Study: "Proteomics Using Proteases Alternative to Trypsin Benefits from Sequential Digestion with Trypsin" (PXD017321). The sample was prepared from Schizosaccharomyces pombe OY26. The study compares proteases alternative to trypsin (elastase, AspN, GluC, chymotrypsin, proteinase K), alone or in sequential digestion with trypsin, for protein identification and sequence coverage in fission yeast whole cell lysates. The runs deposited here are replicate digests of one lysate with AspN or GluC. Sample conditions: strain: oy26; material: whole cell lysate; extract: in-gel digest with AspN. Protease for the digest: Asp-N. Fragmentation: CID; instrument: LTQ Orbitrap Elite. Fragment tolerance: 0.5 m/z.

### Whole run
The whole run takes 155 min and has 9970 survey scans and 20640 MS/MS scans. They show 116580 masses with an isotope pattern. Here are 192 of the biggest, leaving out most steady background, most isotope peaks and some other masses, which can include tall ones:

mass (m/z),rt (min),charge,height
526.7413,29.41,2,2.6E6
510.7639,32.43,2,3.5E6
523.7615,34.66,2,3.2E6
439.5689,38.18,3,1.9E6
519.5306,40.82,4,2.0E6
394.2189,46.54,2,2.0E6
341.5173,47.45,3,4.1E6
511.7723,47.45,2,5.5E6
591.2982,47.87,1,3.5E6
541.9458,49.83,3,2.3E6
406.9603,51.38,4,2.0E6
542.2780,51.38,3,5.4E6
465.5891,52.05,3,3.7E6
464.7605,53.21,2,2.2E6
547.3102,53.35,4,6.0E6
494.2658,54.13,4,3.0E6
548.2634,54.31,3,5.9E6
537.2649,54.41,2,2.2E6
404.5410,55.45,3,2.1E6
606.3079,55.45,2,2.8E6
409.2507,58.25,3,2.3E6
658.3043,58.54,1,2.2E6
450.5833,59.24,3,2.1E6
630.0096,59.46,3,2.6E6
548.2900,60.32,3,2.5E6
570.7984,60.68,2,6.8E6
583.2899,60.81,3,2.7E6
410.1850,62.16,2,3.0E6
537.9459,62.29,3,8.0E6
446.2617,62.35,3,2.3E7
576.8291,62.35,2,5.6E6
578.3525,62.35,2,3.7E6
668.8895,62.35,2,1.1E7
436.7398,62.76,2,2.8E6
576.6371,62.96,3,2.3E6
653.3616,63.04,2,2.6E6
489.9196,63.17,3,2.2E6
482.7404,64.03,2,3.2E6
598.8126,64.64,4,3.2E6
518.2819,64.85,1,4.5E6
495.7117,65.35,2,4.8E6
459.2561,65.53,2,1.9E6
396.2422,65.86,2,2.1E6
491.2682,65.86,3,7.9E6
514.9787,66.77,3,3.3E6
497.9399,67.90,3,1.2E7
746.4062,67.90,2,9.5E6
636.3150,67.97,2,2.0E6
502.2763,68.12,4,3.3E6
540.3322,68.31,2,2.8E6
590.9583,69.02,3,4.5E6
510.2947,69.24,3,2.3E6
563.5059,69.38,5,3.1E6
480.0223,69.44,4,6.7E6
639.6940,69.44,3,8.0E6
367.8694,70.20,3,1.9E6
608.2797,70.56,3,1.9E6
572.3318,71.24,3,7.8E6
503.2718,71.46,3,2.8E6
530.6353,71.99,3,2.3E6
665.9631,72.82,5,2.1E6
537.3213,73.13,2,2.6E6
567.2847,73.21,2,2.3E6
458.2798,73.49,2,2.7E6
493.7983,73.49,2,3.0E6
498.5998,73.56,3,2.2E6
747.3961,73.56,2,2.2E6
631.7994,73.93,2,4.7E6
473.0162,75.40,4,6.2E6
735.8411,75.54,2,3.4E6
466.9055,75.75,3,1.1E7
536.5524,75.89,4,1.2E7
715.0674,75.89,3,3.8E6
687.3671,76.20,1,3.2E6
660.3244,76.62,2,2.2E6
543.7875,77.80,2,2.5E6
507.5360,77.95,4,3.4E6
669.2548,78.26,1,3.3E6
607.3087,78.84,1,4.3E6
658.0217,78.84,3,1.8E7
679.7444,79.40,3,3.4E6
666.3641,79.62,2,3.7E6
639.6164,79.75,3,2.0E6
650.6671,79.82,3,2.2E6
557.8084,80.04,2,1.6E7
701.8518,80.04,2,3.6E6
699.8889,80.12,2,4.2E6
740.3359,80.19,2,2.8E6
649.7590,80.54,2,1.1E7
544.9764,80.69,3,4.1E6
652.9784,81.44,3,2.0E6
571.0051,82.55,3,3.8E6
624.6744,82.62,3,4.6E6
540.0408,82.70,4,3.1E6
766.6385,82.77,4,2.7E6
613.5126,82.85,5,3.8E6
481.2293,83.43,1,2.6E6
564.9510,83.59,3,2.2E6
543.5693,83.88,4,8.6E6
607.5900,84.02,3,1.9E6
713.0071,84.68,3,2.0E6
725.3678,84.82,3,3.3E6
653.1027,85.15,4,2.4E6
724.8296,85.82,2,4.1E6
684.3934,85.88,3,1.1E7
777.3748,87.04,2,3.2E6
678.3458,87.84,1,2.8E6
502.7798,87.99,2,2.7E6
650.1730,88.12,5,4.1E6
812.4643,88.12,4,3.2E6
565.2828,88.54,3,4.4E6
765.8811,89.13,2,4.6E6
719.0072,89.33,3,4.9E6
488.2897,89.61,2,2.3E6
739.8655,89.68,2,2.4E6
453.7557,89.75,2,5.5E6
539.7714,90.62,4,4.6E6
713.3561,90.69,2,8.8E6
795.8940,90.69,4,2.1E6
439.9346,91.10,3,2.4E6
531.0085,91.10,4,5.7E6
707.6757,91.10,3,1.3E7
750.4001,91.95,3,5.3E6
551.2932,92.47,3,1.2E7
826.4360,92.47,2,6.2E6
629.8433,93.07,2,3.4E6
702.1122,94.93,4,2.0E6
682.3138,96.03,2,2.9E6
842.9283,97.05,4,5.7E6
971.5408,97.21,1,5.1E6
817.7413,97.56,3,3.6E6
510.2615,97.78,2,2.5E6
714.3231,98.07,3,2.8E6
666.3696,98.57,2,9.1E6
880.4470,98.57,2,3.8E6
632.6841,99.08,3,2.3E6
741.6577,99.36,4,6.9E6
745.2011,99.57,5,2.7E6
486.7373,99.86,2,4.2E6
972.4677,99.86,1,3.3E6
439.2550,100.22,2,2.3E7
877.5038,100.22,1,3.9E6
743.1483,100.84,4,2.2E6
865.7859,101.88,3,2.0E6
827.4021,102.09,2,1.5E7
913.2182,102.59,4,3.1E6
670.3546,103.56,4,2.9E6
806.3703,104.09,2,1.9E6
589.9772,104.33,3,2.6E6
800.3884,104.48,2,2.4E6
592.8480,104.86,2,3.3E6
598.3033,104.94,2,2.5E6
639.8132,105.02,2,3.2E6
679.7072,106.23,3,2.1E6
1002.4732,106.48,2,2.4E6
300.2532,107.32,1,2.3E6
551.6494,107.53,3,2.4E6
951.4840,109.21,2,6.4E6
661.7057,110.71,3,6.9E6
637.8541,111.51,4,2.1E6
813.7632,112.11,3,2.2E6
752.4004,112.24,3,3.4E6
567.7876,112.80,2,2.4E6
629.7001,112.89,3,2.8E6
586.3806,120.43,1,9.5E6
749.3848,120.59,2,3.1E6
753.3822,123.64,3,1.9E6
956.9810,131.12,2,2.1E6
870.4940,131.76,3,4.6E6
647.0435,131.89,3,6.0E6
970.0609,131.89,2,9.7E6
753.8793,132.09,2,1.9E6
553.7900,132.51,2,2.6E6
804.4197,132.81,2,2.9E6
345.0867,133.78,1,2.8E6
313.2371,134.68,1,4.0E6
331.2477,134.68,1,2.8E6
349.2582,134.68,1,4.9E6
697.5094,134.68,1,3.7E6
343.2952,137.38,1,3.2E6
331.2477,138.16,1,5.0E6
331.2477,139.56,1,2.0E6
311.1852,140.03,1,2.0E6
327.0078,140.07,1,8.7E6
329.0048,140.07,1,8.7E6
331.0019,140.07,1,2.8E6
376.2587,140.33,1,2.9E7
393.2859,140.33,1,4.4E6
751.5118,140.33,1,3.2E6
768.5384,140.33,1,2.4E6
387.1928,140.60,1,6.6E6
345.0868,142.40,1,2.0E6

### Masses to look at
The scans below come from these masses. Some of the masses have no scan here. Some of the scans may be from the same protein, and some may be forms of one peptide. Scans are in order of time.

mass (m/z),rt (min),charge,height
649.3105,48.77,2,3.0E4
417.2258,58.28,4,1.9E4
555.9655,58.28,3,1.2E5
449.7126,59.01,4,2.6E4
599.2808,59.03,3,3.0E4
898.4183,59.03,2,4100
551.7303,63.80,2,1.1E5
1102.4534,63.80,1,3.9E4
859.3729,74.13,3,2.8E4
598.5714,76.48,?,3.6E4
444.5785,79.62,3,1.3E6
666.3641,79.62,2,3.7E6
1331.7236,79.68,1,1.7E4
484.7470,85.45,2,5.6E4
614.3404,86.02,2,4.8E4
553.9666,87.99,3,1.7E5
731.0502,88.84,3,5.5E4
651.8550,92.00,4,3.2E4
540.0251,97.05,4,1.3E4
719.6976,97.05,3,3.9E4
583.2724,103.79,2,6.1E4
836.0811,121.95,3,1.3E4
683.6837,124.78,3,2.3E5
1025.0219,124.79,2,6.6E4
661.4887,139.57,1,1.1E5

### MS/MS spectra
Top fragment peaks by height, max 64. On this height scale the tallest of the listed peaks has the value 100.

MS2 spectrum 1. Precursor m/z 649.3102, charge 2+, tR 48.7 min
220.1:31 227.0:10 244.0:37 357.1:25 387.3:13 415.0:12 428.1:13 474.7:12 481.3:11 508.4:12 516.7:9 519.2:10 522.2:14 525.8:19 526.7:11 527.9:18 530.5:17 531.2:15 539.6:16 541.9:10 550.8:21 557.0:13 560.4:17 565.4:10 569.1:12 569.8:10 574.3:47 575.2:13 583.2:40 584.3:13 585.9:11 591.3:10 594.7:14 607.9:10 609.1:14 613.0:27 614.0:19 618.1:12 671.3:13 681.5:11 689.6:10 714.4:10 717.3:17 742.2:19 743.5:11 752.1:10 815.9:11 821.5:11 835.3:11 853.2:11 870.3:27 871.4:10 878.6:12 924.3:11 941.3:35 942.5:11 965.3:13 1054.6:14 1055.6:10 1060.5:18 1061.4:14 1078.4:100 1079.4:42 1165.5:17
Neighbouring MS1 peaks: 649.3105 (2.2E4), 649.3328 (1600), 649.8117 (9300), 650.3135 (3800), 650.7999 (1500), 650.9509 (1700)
Peaks accounted for: 220.1 is y2 | 227.0 is b2-NH3 | 244.0 is b2 | 357.1 is b3 | 428.1 is b4 | 527.9 is y10++ | 574.3 is b11-H2O++ | 583.2 is b11++ | 609.1 is b6-H2O | 671.3 is y6 | 742.2 is y7 | 853.2 is y8-NH3 | 870.3 is y8 | 871.4 is y8 M+1 | 924.3 is y9-NH3 | 941.3 is y9 | 965.3 is b9 | 1054.6 is y10 | 1055.6 is y10 M+1 | 1060.5 is b10-H2O | 1078.4 is b10 | 1079.4 is b10 M+1 | 1165.5 is b11
Likeliest peptide: DQLAQAHNSISN (confidence 99%)
Source protein: Putative coatomer subunit alpha (SPBPJ4664.04, Q96WV5)

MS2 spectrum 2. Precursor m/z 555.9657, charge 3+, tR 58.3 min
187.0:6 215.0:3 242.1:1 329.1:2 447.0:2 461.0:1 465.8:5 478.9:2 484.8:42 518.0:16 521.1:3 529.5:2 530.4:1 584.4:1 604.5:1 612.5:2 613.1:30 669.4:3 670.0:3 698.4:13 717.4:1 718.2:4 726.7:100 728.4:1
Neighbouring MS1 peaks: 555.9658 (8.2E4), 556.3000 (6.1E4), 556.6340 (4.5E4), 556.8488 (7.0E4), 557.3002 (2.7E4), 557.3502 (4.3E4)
Peaks accounted for: 187.0 is a2 | 215.0 is b2 | 465.8 is y13+++ | 484.8 is y14+++ | 518.0 is y15+++ | 613.1 is y11++ | 669.4 is y12++ | 698.4 is y13++ | 726.7 is y14++
Likeliest peptide: DVGGIGQKGTGRRFFA (confidence 90%)
Source protein: Putative coatomer subunit alpha (SPBPJ4664.04, Q96WV5)

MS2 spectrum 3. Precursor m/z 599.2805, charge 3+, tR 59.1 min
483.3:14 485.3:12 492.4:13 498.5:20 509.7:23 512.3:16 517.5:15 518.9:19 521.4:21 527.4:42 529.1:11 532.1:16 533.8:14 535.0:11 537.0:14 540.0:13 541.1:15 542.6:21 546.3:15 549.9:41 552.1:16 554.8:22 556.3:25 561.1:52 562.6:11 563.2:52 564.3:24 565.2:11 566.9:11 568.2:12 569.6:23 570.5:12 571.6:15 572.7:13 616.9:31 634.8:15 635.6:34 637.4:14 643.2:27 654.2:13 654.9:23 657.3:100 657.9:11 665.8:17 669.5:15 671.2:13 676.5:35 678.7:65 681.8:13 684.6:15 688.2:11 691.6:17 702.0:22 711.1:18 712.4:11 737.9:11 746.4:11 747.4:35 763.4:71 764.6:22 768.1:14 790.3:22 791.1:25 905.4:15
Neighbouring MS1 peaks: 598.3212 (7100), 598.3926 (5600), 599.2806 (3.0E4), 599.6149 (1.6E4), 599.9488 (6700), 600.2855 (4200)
Peaks accounted for: 517.5 is b9++ | 527.4 is y13+++ | 549.9 is b14+++ | 561.1 is b10++ or y14+++ | 563.2 is y4 | 564.3 is y4 M+1 | 676.5 is y5 | 678.7 is y11++ | 763.4 is y6 | 764.6 is y6 M+1 | 905.4 is b8
Likeliest peptide: DTSHSTFEKSLQERM (confidence 99%)
Source protein: Putative coatomer subunit alpha (SPBPJ4664.04, Q96WV5)

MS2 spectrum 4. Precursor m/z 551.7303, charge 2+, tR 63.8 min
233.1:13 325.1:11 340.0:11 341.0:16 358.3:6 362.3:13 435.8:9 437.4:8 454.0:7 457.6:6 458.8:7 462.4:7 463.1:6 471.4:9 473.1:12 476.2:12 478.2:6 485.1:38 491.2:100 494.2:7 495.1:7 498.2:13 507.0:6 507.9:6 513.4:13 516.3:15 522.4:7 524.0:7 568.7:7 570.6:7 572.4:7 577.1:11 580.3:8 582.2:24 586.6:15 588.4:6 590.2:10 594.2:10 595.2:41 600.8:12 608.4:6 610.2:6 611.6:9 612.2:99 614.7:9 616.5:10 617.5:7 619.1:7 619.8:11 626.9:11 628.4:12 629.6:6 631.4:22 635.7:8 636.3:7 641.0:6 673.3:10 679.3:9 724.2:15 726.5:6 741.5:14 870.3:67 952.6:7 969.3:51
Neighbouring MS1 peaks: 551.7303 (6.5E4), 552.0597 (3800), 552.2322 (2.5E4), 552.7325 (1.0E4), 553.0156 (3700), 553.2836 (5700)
Peaks accounted for: 233.1 is y2 | 362.3 is y3 | 473.1 is y4-H2O | 491.2 is y4 | 495.1 is b5-H2O | 572.4 is y5-H2O | 590.2 is y5 | 594.2 is b6-H2O | 595.2 is b6-NH3 | 612.2 is b6 | 724.2 is b7-NH3 | 741.5 is b7 | 870.3 is b8 | 969.3 is b9
Likeliest peptide: DNGPEVEEVD (confidence 99%)
Source protein: Probable heat shock protein ssa2 (ssa2, O59855) (or a close relative)

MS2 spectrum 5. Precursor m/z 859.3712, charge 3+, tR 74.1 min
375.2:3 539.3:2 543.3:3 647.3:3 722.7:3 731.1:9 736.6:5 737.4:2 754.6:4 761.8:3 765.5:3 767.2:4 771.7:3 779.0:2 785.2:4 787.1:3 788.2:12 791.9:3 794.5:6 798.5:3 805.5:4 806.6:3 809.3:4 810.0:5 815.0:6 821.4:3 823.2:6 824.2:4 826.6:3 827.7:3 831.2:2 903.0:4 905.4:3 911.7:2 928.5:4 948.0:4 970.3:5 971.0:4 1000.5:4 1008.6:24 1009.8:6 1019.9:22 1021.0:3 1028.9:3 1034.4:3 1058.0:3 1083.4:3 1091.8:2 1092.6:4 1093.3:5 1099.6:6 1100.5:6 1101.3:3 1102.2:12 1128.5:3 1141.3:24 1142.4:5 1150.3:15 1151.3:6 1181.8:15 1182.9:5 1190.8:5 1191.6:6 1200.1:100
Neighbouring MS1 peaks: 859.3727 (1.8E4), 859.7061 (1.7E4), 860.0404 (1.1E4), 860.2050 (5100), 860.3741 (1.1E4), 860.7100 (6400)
Peaks accounted for: 375.2 is b3 | 539.3 is y4 | 543.3 is b5-H2O | 788.2 is y20+++ | 905.4 is b16++ | 928.5 is y16++ | 1008.6 is y17++ | 1019.9 is b18++ | 1058.0 is y18++ | 1141.3 is b20-H2O++ | 1150.3 is b20++ | 1181.8 is y20++
Likeliest peptide: DVC[Carbamidomethyl]SVC[Carbamidomethyl]GAVYHKGYVNEVC[Carbamidomethyl]TVC[Carbamidomethyl] (confidence 99%)
Source protein: Putative coatomer subunit alpha (SPBPJ4664.04, Q96WV5)

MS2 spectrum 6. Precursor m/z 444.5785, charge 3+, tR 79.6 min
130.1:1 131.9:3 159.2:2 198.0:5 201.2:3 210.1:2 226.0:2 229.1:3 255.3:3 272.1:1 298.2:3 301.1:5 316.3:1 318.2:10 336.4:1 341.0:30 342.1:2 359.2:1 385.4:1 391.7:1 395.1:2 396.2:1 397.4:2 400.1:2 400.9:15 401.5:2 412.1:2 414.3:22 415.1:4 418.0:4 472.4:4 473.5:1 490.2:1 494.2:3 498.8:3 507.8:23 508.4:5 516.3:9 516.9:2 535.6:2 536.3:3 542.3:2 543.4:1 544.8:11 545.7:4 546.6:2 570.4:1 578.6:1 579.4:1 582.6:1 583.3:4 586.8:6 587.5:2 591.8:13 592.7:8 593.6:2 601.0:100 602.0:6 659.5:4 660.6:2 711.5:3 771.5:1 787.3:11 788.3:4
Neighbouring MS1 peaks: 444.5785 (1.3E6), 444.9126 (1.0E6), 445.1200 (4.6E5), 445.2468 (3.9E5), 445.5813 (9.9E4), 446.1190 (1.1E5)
Peaks accounted for: 298.2 is b3-NH3 | 318.2 is y2 | 400.9 is b10+++ or y10-NH3+++ | 414.3 is b4 | 415.1 is b4 M+1 | 507.8 is b9++ | 544.8 is y9++ | 591.8 is b10-H2O++ | 601.0 is b10++
Likeliest peptide: DKAVKETIEWL (confidence 98%)
Source protein: Probable heat shock protein ssa2 (ssa2, O59855) (or a close relative)

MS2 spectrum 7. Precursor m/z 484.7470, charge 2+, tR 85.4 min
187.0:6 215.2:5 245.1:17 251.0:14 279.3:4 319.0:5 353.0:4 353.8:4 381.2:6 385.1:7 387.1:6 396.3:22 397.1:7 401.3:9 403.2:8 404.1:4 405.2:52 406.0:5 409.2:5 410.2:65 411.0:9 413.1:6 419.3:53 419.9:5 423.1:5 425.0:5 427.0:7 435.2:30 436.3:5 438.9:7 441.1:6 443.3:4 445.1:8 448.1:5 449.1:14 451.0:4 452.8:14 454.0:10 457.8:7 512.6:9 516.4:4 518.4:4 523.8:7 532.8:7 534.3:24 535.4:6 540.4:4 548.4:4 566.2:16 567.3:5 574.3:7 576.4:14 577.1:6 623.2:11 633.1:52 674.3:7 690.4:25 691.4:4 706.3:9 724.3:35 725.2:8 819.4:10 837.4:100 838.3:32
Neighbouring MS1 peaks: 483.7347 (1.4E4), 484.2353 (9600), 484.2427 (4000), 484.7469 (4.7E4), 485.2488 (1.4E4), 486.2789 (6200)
Peaks accounted for: 245.1 is y2 | 251.0 is a2 | 403.2 is y4 | 419.3 is b7++ | 435.2 is b3 | 436.3 is b3 M+1 | 534.3 is y5 | 535.4 is y5 M+1 | 566.2 is b4 | 567.3 is b4 M+1 | 623.2 is b5 | 690.4 is y6 | 691.4 is y6 M+1 | 706.3 is b6-H2O | 724.3 is b6 | 725.2 is b6 M+1 | 819.4 is b7-H2O | 837.4 is b7 | 838.3 is b7 M+1
Likeliest peptide: DYRMGTLL (confidence 99%)
Source protein: Putative coatomer subunit alpha (SPBPJ4664.04, Q96WV5)

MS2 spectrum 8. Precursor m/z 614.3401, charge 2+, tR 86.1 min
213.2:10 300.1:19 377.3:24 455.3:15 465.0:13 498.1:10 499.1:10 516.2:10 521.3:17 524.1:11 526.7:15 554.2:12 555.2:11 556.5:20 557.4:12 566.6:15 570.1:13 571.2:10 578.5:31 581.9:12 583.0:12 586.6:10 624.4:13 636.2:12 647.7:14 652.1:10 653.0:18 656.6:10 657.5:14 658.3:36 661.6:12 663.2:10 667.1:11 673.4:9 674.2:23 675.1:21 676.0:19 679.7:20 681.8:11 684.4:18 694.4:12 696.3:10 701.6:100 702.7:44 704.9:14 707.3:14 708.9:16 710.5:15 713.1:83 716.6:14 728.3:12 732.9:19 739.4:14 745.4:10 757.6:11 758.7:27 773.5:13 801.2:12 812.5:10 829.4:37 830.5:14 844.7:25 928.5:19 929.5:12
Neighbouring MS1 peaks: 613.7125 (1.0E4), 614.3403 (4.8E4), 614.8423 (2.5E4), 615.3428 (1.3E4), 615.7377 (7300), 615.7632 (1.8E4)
Peaks accounted for: 213.2 is y2 | 300.1 is b3 | 455.3 is y4 | 465.0 is y8++ | 521.3 is y9++ | 554.2 is y5 | 773.5 is b7 | 829.4 is y7 | 830.5 is y7 M+1 | 928.5 is y8 | 929.5 is y8 M+1
Likeliest peptide: DAIVKFVLEGH (confidence 99%)
Source protein: Putative coatomer subunit alpha (SPBPJ4664.04, Q96WV5)

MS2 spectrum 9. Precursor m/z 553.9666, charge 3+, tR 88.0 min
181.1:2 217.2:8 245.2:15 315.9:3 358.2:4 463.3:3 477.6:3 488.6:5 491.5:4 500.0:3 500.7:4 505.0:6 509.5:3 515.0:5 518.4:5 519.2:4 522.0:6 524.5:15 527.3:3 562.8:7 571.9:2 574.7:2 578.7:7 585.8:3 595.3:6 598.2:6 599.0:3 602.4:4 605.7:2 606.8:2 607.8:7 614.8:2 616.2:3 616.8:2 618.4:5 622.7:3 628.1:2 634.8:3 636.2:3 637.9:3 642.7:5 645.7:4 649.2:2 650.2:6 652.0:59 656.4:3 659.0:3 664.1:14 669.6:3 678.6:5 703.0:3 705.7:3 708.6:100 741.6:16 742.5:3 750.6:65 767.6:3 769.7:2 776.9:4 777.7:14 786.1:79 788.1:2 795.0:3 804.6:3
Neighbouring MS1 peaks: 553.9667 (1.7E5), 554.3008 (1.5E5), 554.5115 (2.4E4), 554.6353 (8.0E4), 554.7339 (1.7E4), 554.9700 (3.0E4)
Peaks accounted for: 217.2 is a2 | 245.2 is b2 | 358.2 is b3 | 524.5 is b13+++ | 618.4 is b5 | 652.0 is y11++ | 708.6 is y12++ | 741.6 is b12-H2O++ | 750.6 is b12++ | 786.1 is b13++ | 804.6 is b6
Likeliest peptide: DEIFLWKRNSPLAA (confidence 99%)
Source protein: Putative coatomer subunit alpha (SPBPJ4664.04, Q96WV5)

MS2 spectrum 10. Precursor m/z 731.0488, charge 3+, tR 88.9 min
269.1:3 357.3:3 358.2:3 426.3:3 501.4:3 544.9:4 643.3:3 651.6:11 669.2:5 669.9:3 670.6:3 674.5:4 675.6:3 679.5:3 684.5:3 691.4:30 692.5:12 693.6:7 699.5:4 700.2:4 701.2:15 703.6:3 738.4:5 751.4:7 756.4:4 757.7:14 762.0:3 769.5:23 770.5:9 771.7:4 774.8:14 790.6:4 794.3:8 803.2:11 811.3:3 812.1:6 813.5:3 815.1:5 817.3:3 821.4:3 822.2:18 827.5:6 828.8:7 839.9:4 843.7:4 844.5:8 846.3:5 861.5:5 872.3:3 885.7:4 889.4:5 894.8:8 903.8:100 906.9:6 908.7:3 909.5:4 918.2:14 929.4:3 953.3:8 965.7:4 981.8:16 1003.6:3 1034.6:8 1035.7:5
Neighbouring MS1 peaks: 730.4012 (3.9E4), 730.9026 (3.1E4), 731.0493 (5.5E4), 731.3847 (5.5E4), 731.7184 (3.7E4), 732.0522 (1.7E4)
Peaks accounted for: 269.1 is b3-H2O | 357.3 is y3 | 544.9 is y10++ | 651.6 is y12++ | 701.2 is y13++ | 757.7 is y14++ | 822.2 is y15++ | 861.5 is b16++ | 903.8 is y16++ | 918.2 is b17++ | 981.8 is y18++
Likeliest peptide: DNGVYELVNVSSRSNSLPLK (confidence 99%)
Source protein: Putative coatomer subunit alpha (SPBPJ4664.04, Q96WV5)

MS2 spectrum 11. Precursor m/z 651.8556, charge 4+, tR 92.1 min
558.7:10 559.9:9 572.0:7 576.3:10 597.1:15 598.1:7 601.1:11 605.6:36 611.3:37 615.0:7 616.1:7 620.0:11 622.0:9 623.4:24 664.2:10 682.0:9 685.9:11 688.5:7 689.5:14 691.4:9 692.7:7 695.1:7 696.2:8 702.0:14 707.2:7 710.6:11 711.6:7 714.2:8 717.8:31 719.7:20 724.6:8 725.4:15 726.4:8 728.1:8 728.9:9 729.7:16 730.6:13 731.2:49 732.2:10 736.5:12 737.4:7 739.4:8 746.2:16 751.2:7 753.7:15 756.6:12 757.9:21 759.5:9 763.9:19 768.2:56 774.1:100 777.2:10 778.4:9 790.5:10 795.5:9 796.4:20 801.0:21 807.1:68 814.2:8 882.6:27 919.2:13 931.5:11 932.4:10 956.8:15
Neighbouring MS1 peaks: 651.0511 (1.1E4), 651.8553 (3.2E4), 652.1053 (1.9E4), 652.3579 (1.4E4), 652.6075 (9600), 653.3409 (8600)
Peaks accounted for: 682.0 is b12++ | 685.9 is y11++ | 736.5 is y12++ | 774.1 is b14++ or y19+++ | 807.1 is y20+++ | 931.5 is y15++
Likeliest peptide: DAVESLKVYQTKIARILREENE (confidence 90%)
Source protein: Probable ADP-ribosylation factor-binding protein C1F3.05 (SPAC1F3.05, Q10410)

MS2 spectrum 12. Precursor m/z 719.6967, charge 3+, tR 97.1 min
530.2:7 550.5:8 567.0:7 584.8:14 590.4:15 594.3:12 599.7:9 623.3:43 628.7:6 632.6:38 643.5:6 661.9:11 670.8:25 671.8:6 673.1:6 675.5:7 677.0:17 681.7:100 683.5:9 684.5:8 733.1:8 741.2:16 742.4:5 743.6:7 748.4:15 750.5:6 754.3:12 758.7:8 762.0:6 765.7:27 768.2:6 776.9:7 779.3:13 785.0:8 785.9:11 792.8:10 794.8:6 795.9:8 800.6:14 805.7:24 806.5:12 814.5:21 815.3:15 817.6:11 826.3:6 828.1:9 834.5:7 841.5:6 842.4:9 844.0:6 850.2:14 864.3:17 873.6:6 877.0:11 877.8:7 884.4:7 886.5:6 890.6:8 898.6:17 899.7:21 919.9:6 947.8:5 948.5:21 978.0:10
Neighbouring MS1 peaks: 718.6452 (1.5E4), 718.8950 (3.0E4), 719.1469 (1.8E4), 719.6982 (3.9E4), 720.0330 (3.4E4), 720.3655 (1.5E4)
Peaks accounted for: 530.2 is y5 | 632.6 is b16+++ | 677.0 is b11++ | 681.7 is y17+++ | 741.2 is b12++ | 814.5 is b13++ | 898.6 is b15++
Likeliest peptide: DIRELMAFRGYKFPAVDE (confidence 90%)
Source protein: Probable ADP-ribosylation factor-binding protein C1F3.05 (SPAC1F3.05, Q10410)

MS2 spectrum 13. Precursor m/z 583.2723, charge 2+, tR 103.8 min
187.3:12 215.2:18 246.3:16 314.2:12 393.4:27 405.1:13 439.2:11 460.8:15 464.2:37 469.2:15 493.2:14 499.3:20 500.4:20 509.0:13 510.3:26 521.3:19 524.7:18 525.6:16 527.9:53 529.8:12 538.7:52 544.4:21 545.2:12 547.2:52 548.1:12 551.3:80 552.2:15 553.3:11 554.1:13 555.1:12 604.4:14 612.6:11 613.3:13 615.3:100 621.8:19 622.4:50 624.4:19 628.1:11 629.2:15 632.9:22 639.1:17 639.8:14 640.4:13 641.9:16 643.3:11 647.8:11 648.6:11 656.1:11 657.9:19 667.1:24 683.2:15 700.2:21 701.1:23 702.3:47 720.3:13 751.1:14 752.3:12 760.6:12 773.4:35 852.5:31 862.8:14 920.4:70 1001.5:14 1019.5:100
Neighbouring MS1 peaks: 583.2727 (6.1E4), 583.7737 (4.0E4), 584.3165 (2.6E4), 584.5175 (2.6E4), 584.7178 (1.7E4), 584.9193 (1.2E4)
Peaks accounted for: 187.3 is a2 | 215.2 is b2 | 246.3 is y3 | 314.2 is b3 | 393.4 is y4 | 464.2 is y5 | 544.4 is b5 | 551.3 is y6 | 552.2 is y6 M+1 | 604.4 is y7-H2O | 615.3 is b6 | 622.4 is y7 | 702.3 is b7 | 773.4 is b8 | 852.5 is y9 | 920.4 is b9 | 1001.5 is b10-H2O | 1019.5 is b10
Likeliest peptide: DVVDDASAFVGA (confidence 99%)
Source protein: Putative coatomer subunit alpha (SPBPJ4664.04, Q96WV5)

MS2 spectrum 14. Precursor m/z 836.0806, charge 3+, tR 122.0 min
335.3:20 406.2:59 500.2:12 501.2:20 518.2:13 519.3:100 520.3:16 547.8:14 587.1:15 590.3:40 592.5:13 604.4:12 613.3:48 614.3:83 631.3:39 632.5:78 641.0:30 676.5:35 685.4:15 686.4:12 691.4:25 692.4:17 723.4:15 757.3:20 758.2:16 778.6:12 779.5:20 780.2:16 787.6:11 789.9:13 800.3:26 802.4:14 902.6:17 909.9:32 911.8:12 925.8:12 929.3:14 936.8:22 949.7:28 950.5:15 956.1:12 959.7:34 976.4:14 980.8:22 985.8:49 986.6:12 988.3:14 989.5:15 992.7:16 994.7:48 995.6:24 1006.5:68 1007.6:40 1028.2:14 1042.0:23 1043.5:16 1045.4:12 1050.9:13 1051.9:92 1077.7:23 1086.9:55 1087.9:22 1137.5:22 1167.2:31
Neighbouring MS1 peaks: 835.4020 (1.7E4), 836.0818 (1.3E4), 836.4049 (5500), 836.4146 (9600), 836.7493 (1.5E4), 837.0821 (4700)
Peaks accounted for: 335.3 is y2 | 406.2 is y3 | 519.3 is y4 | 520.3 is y4 M+1 | 590.3 is y5 | 641.0 is b12-H2O++ | 676.5 is b13-H2O++ | 685.4 is b13++ | 691.4 is y6 | 779.5 is b15++ | 802.4 is y7-H2O | 989.5 is y9-NH3 | 994.7 is b19++ | 1006.5 is y9 | 1007.6 is y9 M+1 | 1042.0 is b20-H2O++ | 1077.7 is b21-H2O++ | 1086.9 is b21++ | 1137.5 is y10
Likeliest peptide: DEGRDLIITVVSAMGEETALAC[Carbamidomethyl]R (confidence 90%)
Source protein: Eukaryotic translation initiation factor 5A-1 (tif51a, P56289)

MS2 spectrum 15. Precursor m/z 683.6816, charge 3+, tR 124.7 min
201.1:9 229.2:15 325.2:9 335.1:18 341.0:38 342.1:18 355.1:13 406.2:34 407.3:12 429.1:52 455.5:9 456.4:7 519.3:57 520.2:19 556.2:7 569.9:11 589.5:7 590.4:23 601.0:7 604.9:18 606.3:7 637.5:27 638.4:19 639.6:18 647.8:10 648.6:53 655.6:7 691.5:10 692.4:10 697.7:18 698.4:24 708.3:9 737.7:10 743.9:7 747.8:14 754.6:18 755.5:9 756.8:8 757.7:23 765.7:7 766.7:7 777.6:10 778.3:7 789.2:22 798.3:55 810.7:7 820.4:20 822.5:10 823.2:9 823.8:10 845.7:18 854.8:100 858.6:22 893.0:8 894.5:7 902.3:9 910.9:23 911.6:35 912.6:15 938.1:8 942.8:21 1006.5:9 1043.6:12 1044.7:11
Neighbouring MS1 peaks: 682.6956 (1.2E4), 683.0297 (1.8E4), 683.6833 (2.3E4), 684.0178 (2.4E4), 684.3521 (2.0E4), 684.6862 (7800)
Relative to scan 14, this peptide measures about 457.20 Da lighter. Recurring here: scan 14's y2, y3, y4, y5, y6 and y9. Moved by the same mass, divided by the ion's charge: that scan's b19++ to 765.7 (b15++ here).
Peaks accounted for: 201.1 is a2 | 229.2 is b2 | 335.1 is y2 | 406.2 is y3 | 407.3 is y3 M+1 | 455.5 is b4 | 519.3 is y4 | 520.2 is y4 M+1 | 556.2 is b5 | 590.4 is y5 | 604.9 is y11++ | 606.3 is b12-H2O++ | 637.5 is b6-H2O | 648.6 is y12++ | 655.6 is b6 | 691.5 is y6 | 697.7 is y13++ | 747.8 is y14++ | 754.6 is b7 | 755.5 is b7 M+1 | 756.8 is b15-H2O++ | 765.7 is b15++ | 798.3 is y15++ | 820.4 is y7 | 822.5 is b16++ | 854.8 is y16++ | 894.5 is b9-H2O | 910.9 is y17++ | 938.1 is b18++ | 1006.5 is y9 | 1043.6 is b10
Likeliest peptide: DLIITVVSAMGEETALAC[Carbamidomethyl]R (confidence 99%)
Source protein: Eukaryotic translation initiation factor 5A-1 (tif51a, P56289)

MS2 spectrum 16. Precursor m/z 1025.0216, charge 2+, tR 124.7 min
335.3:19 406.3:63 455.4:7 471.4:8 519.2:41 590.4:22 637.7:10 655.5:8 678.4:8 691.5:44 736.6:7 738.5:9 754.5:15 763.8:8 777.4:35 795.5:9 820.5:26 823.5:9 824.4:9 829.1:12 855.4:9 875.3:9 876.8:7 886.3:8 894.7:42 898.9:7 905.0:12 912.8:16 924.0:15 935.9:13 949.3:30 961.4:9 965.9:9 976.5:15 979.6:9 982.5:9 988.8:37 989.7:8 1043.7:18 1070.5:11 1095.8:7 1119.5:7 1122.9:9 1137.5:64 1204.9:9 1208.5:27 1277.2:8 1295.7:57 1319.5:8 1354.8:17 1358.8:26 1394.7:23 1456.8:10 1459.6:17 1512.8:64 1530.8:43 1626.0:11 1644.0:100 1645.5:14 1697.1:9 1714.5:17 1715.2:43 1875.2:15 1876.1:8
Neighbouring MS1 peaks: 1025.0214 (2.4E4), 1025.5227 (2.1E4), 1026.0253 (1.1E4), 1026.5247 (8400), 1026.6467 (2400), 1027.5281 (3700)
Same neutral mass as scan 15, in a different charge state and at about the same time. Shared peaks include scan 15's b7, b10, y2, y3, y4, y5, y6 and y7.
Peaks accounted for: 335.3 is y2 | 406.3 is y3 | 455.4 is b4 | 519.2 is y4 | 590.4 is y5 | 637.7 is b6-H2O | 655.5 is b6 | 691.5 is y6 | 736.6 is b7-H2O | 738.5 is y14-H2O++ | 754.5 is b7 | 820.5 is y7 | 823.5 is b8-H2O | 894.7 is b9-H2O | 912.8 is b9 | 949.3 is y8 | 1043.7 is b10 | 1119.5 is y10-H2O | 1137.5 is y10 | 1208.5 is y11 | 1295.7 is y12 | 1358.8 is b13 | 1394.7 is y13 | 1459.6 is b14 | 1512.8 is b15-H2O | 1530.8 is b15 | 1626.0 is b16-H2O | 1644.0 is b16 | 1697.1 is b17-H2O | 1715.2 is b17 | 1875.2 is b18 | 1876.1 is b18 M+1
Likeliest peptide: DLIITVVSAMGEETALAC[Carbamidomethyl]R (confidence 99%)
Source protein: Eukaryotic translation initiation factor 5A-1 (tif51a, P56289)

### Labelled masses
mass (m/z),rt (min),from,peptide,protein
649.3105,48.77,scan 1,DQLAQAHNSISN,SPBPJ4664.04
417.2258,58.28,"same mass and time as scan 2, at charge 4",DVGGIGQKGTGRRFFA,SPBPJ4664.04
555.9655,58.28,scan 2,DVGGIGQKGTGRRFFA,SPBPJ4664.04
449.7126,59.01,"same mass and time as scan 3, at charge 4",DTSHSTFEKSLQERM,SPBPJ4664.04
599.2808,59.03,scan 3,DTSHSTFEKSLQERM,SPBPJ4664.04
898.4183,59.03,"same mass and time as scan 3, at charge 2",DTSHSTFEKSLQERM,SPBPJ4664.04
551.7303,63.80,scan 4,DNGPEVEEVD,ssa2 (or a close relative)
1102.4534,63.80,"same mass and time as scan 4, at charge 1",DNGPEVEEVD,ssa2 (or a close relative)
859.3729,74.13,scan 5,DVC[Carbamidomethyl]SVC[Carbamidomethyl]GAVYHKGYVNEVC[Carbamidomethyl]TVC[Carbamidomethyl],SPBPJ4664.04
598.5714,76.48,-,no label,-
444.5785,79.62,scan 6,DKAVKETIEWL,ssa2 (or a close relative)
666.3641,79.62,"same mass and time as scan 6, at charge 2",DKAVKETIEWL,ssa2 (or a close relative)
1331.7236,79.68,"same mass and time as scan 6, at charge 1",DKAVKETIEWL,ssa2 (or a close relative)
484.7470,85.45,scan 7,DYRMGTLL,SPBPJ4664.04
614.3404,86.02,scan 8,DAIVKFVLEGH,SPBPJ4664.04
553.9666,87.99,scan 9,DEIFLWKRNSPLAA,SPBPJ4664.04
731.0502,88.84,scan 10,DNGVYELVNVSSRSNSLPLK,SPBPJ4664.04
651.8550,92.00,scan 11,DAVESLKVYQTKIARILREENE,SPAC1F3.05
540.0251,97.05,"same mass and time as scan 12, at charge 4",DIRELMAFRGYKFPAVDE,SPAC1F3.05
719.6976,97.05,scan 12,DIRELMAFRGYKFPAVDE,SPAC1F3.05
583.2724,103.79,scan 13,DVVDDASAFVGA,SPBPJ4664.04
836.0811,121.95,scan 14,DEGRDLIITVVSAMGEETALAC[Carbamidomethyl]R,tif51a
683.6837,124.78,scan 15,DLIITVVSAMGEETALAC[Carbamidomethyl]R,tif51a
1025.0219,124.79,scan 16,DLIITVVSAMGEETALAC[Carbamidomethyl]R,tif51a
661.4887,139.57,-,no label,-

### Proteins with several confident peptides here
- Scans 1, 2, 3, 5, 7, 8, 9, 10 and 13: 9 peptides of Putative coatomer subunit alpha (SPBPJ4664.04, Q96WV5). These scans cover residues 39-46, 183-194, 201-211, 394-413, 819-833, 892-917 and 1170-1207 of its 1207 residues.
- Scans 4 and 6: 2 peptides of Probable heat shock protein ssa2 (ssa2, O59855). These scans cover residues 569-579 and 638-647 of its 647 residues. Each could also come from a close relative.
- Scans 11 and 12: 2 peptides of Probable ADP-ribosylation factor-binding protein C1F3.05 (SPAC1F3.05, Q10410). These scans cover residues 137-154 and 253-274 of its 510 residues.
- Scans 14, 15 and 16: 2 peptides of Eukaryotic translation initiation factor 5A-1 (tif51a, P56289). These scans cover residues 130-152 of its 157 residues.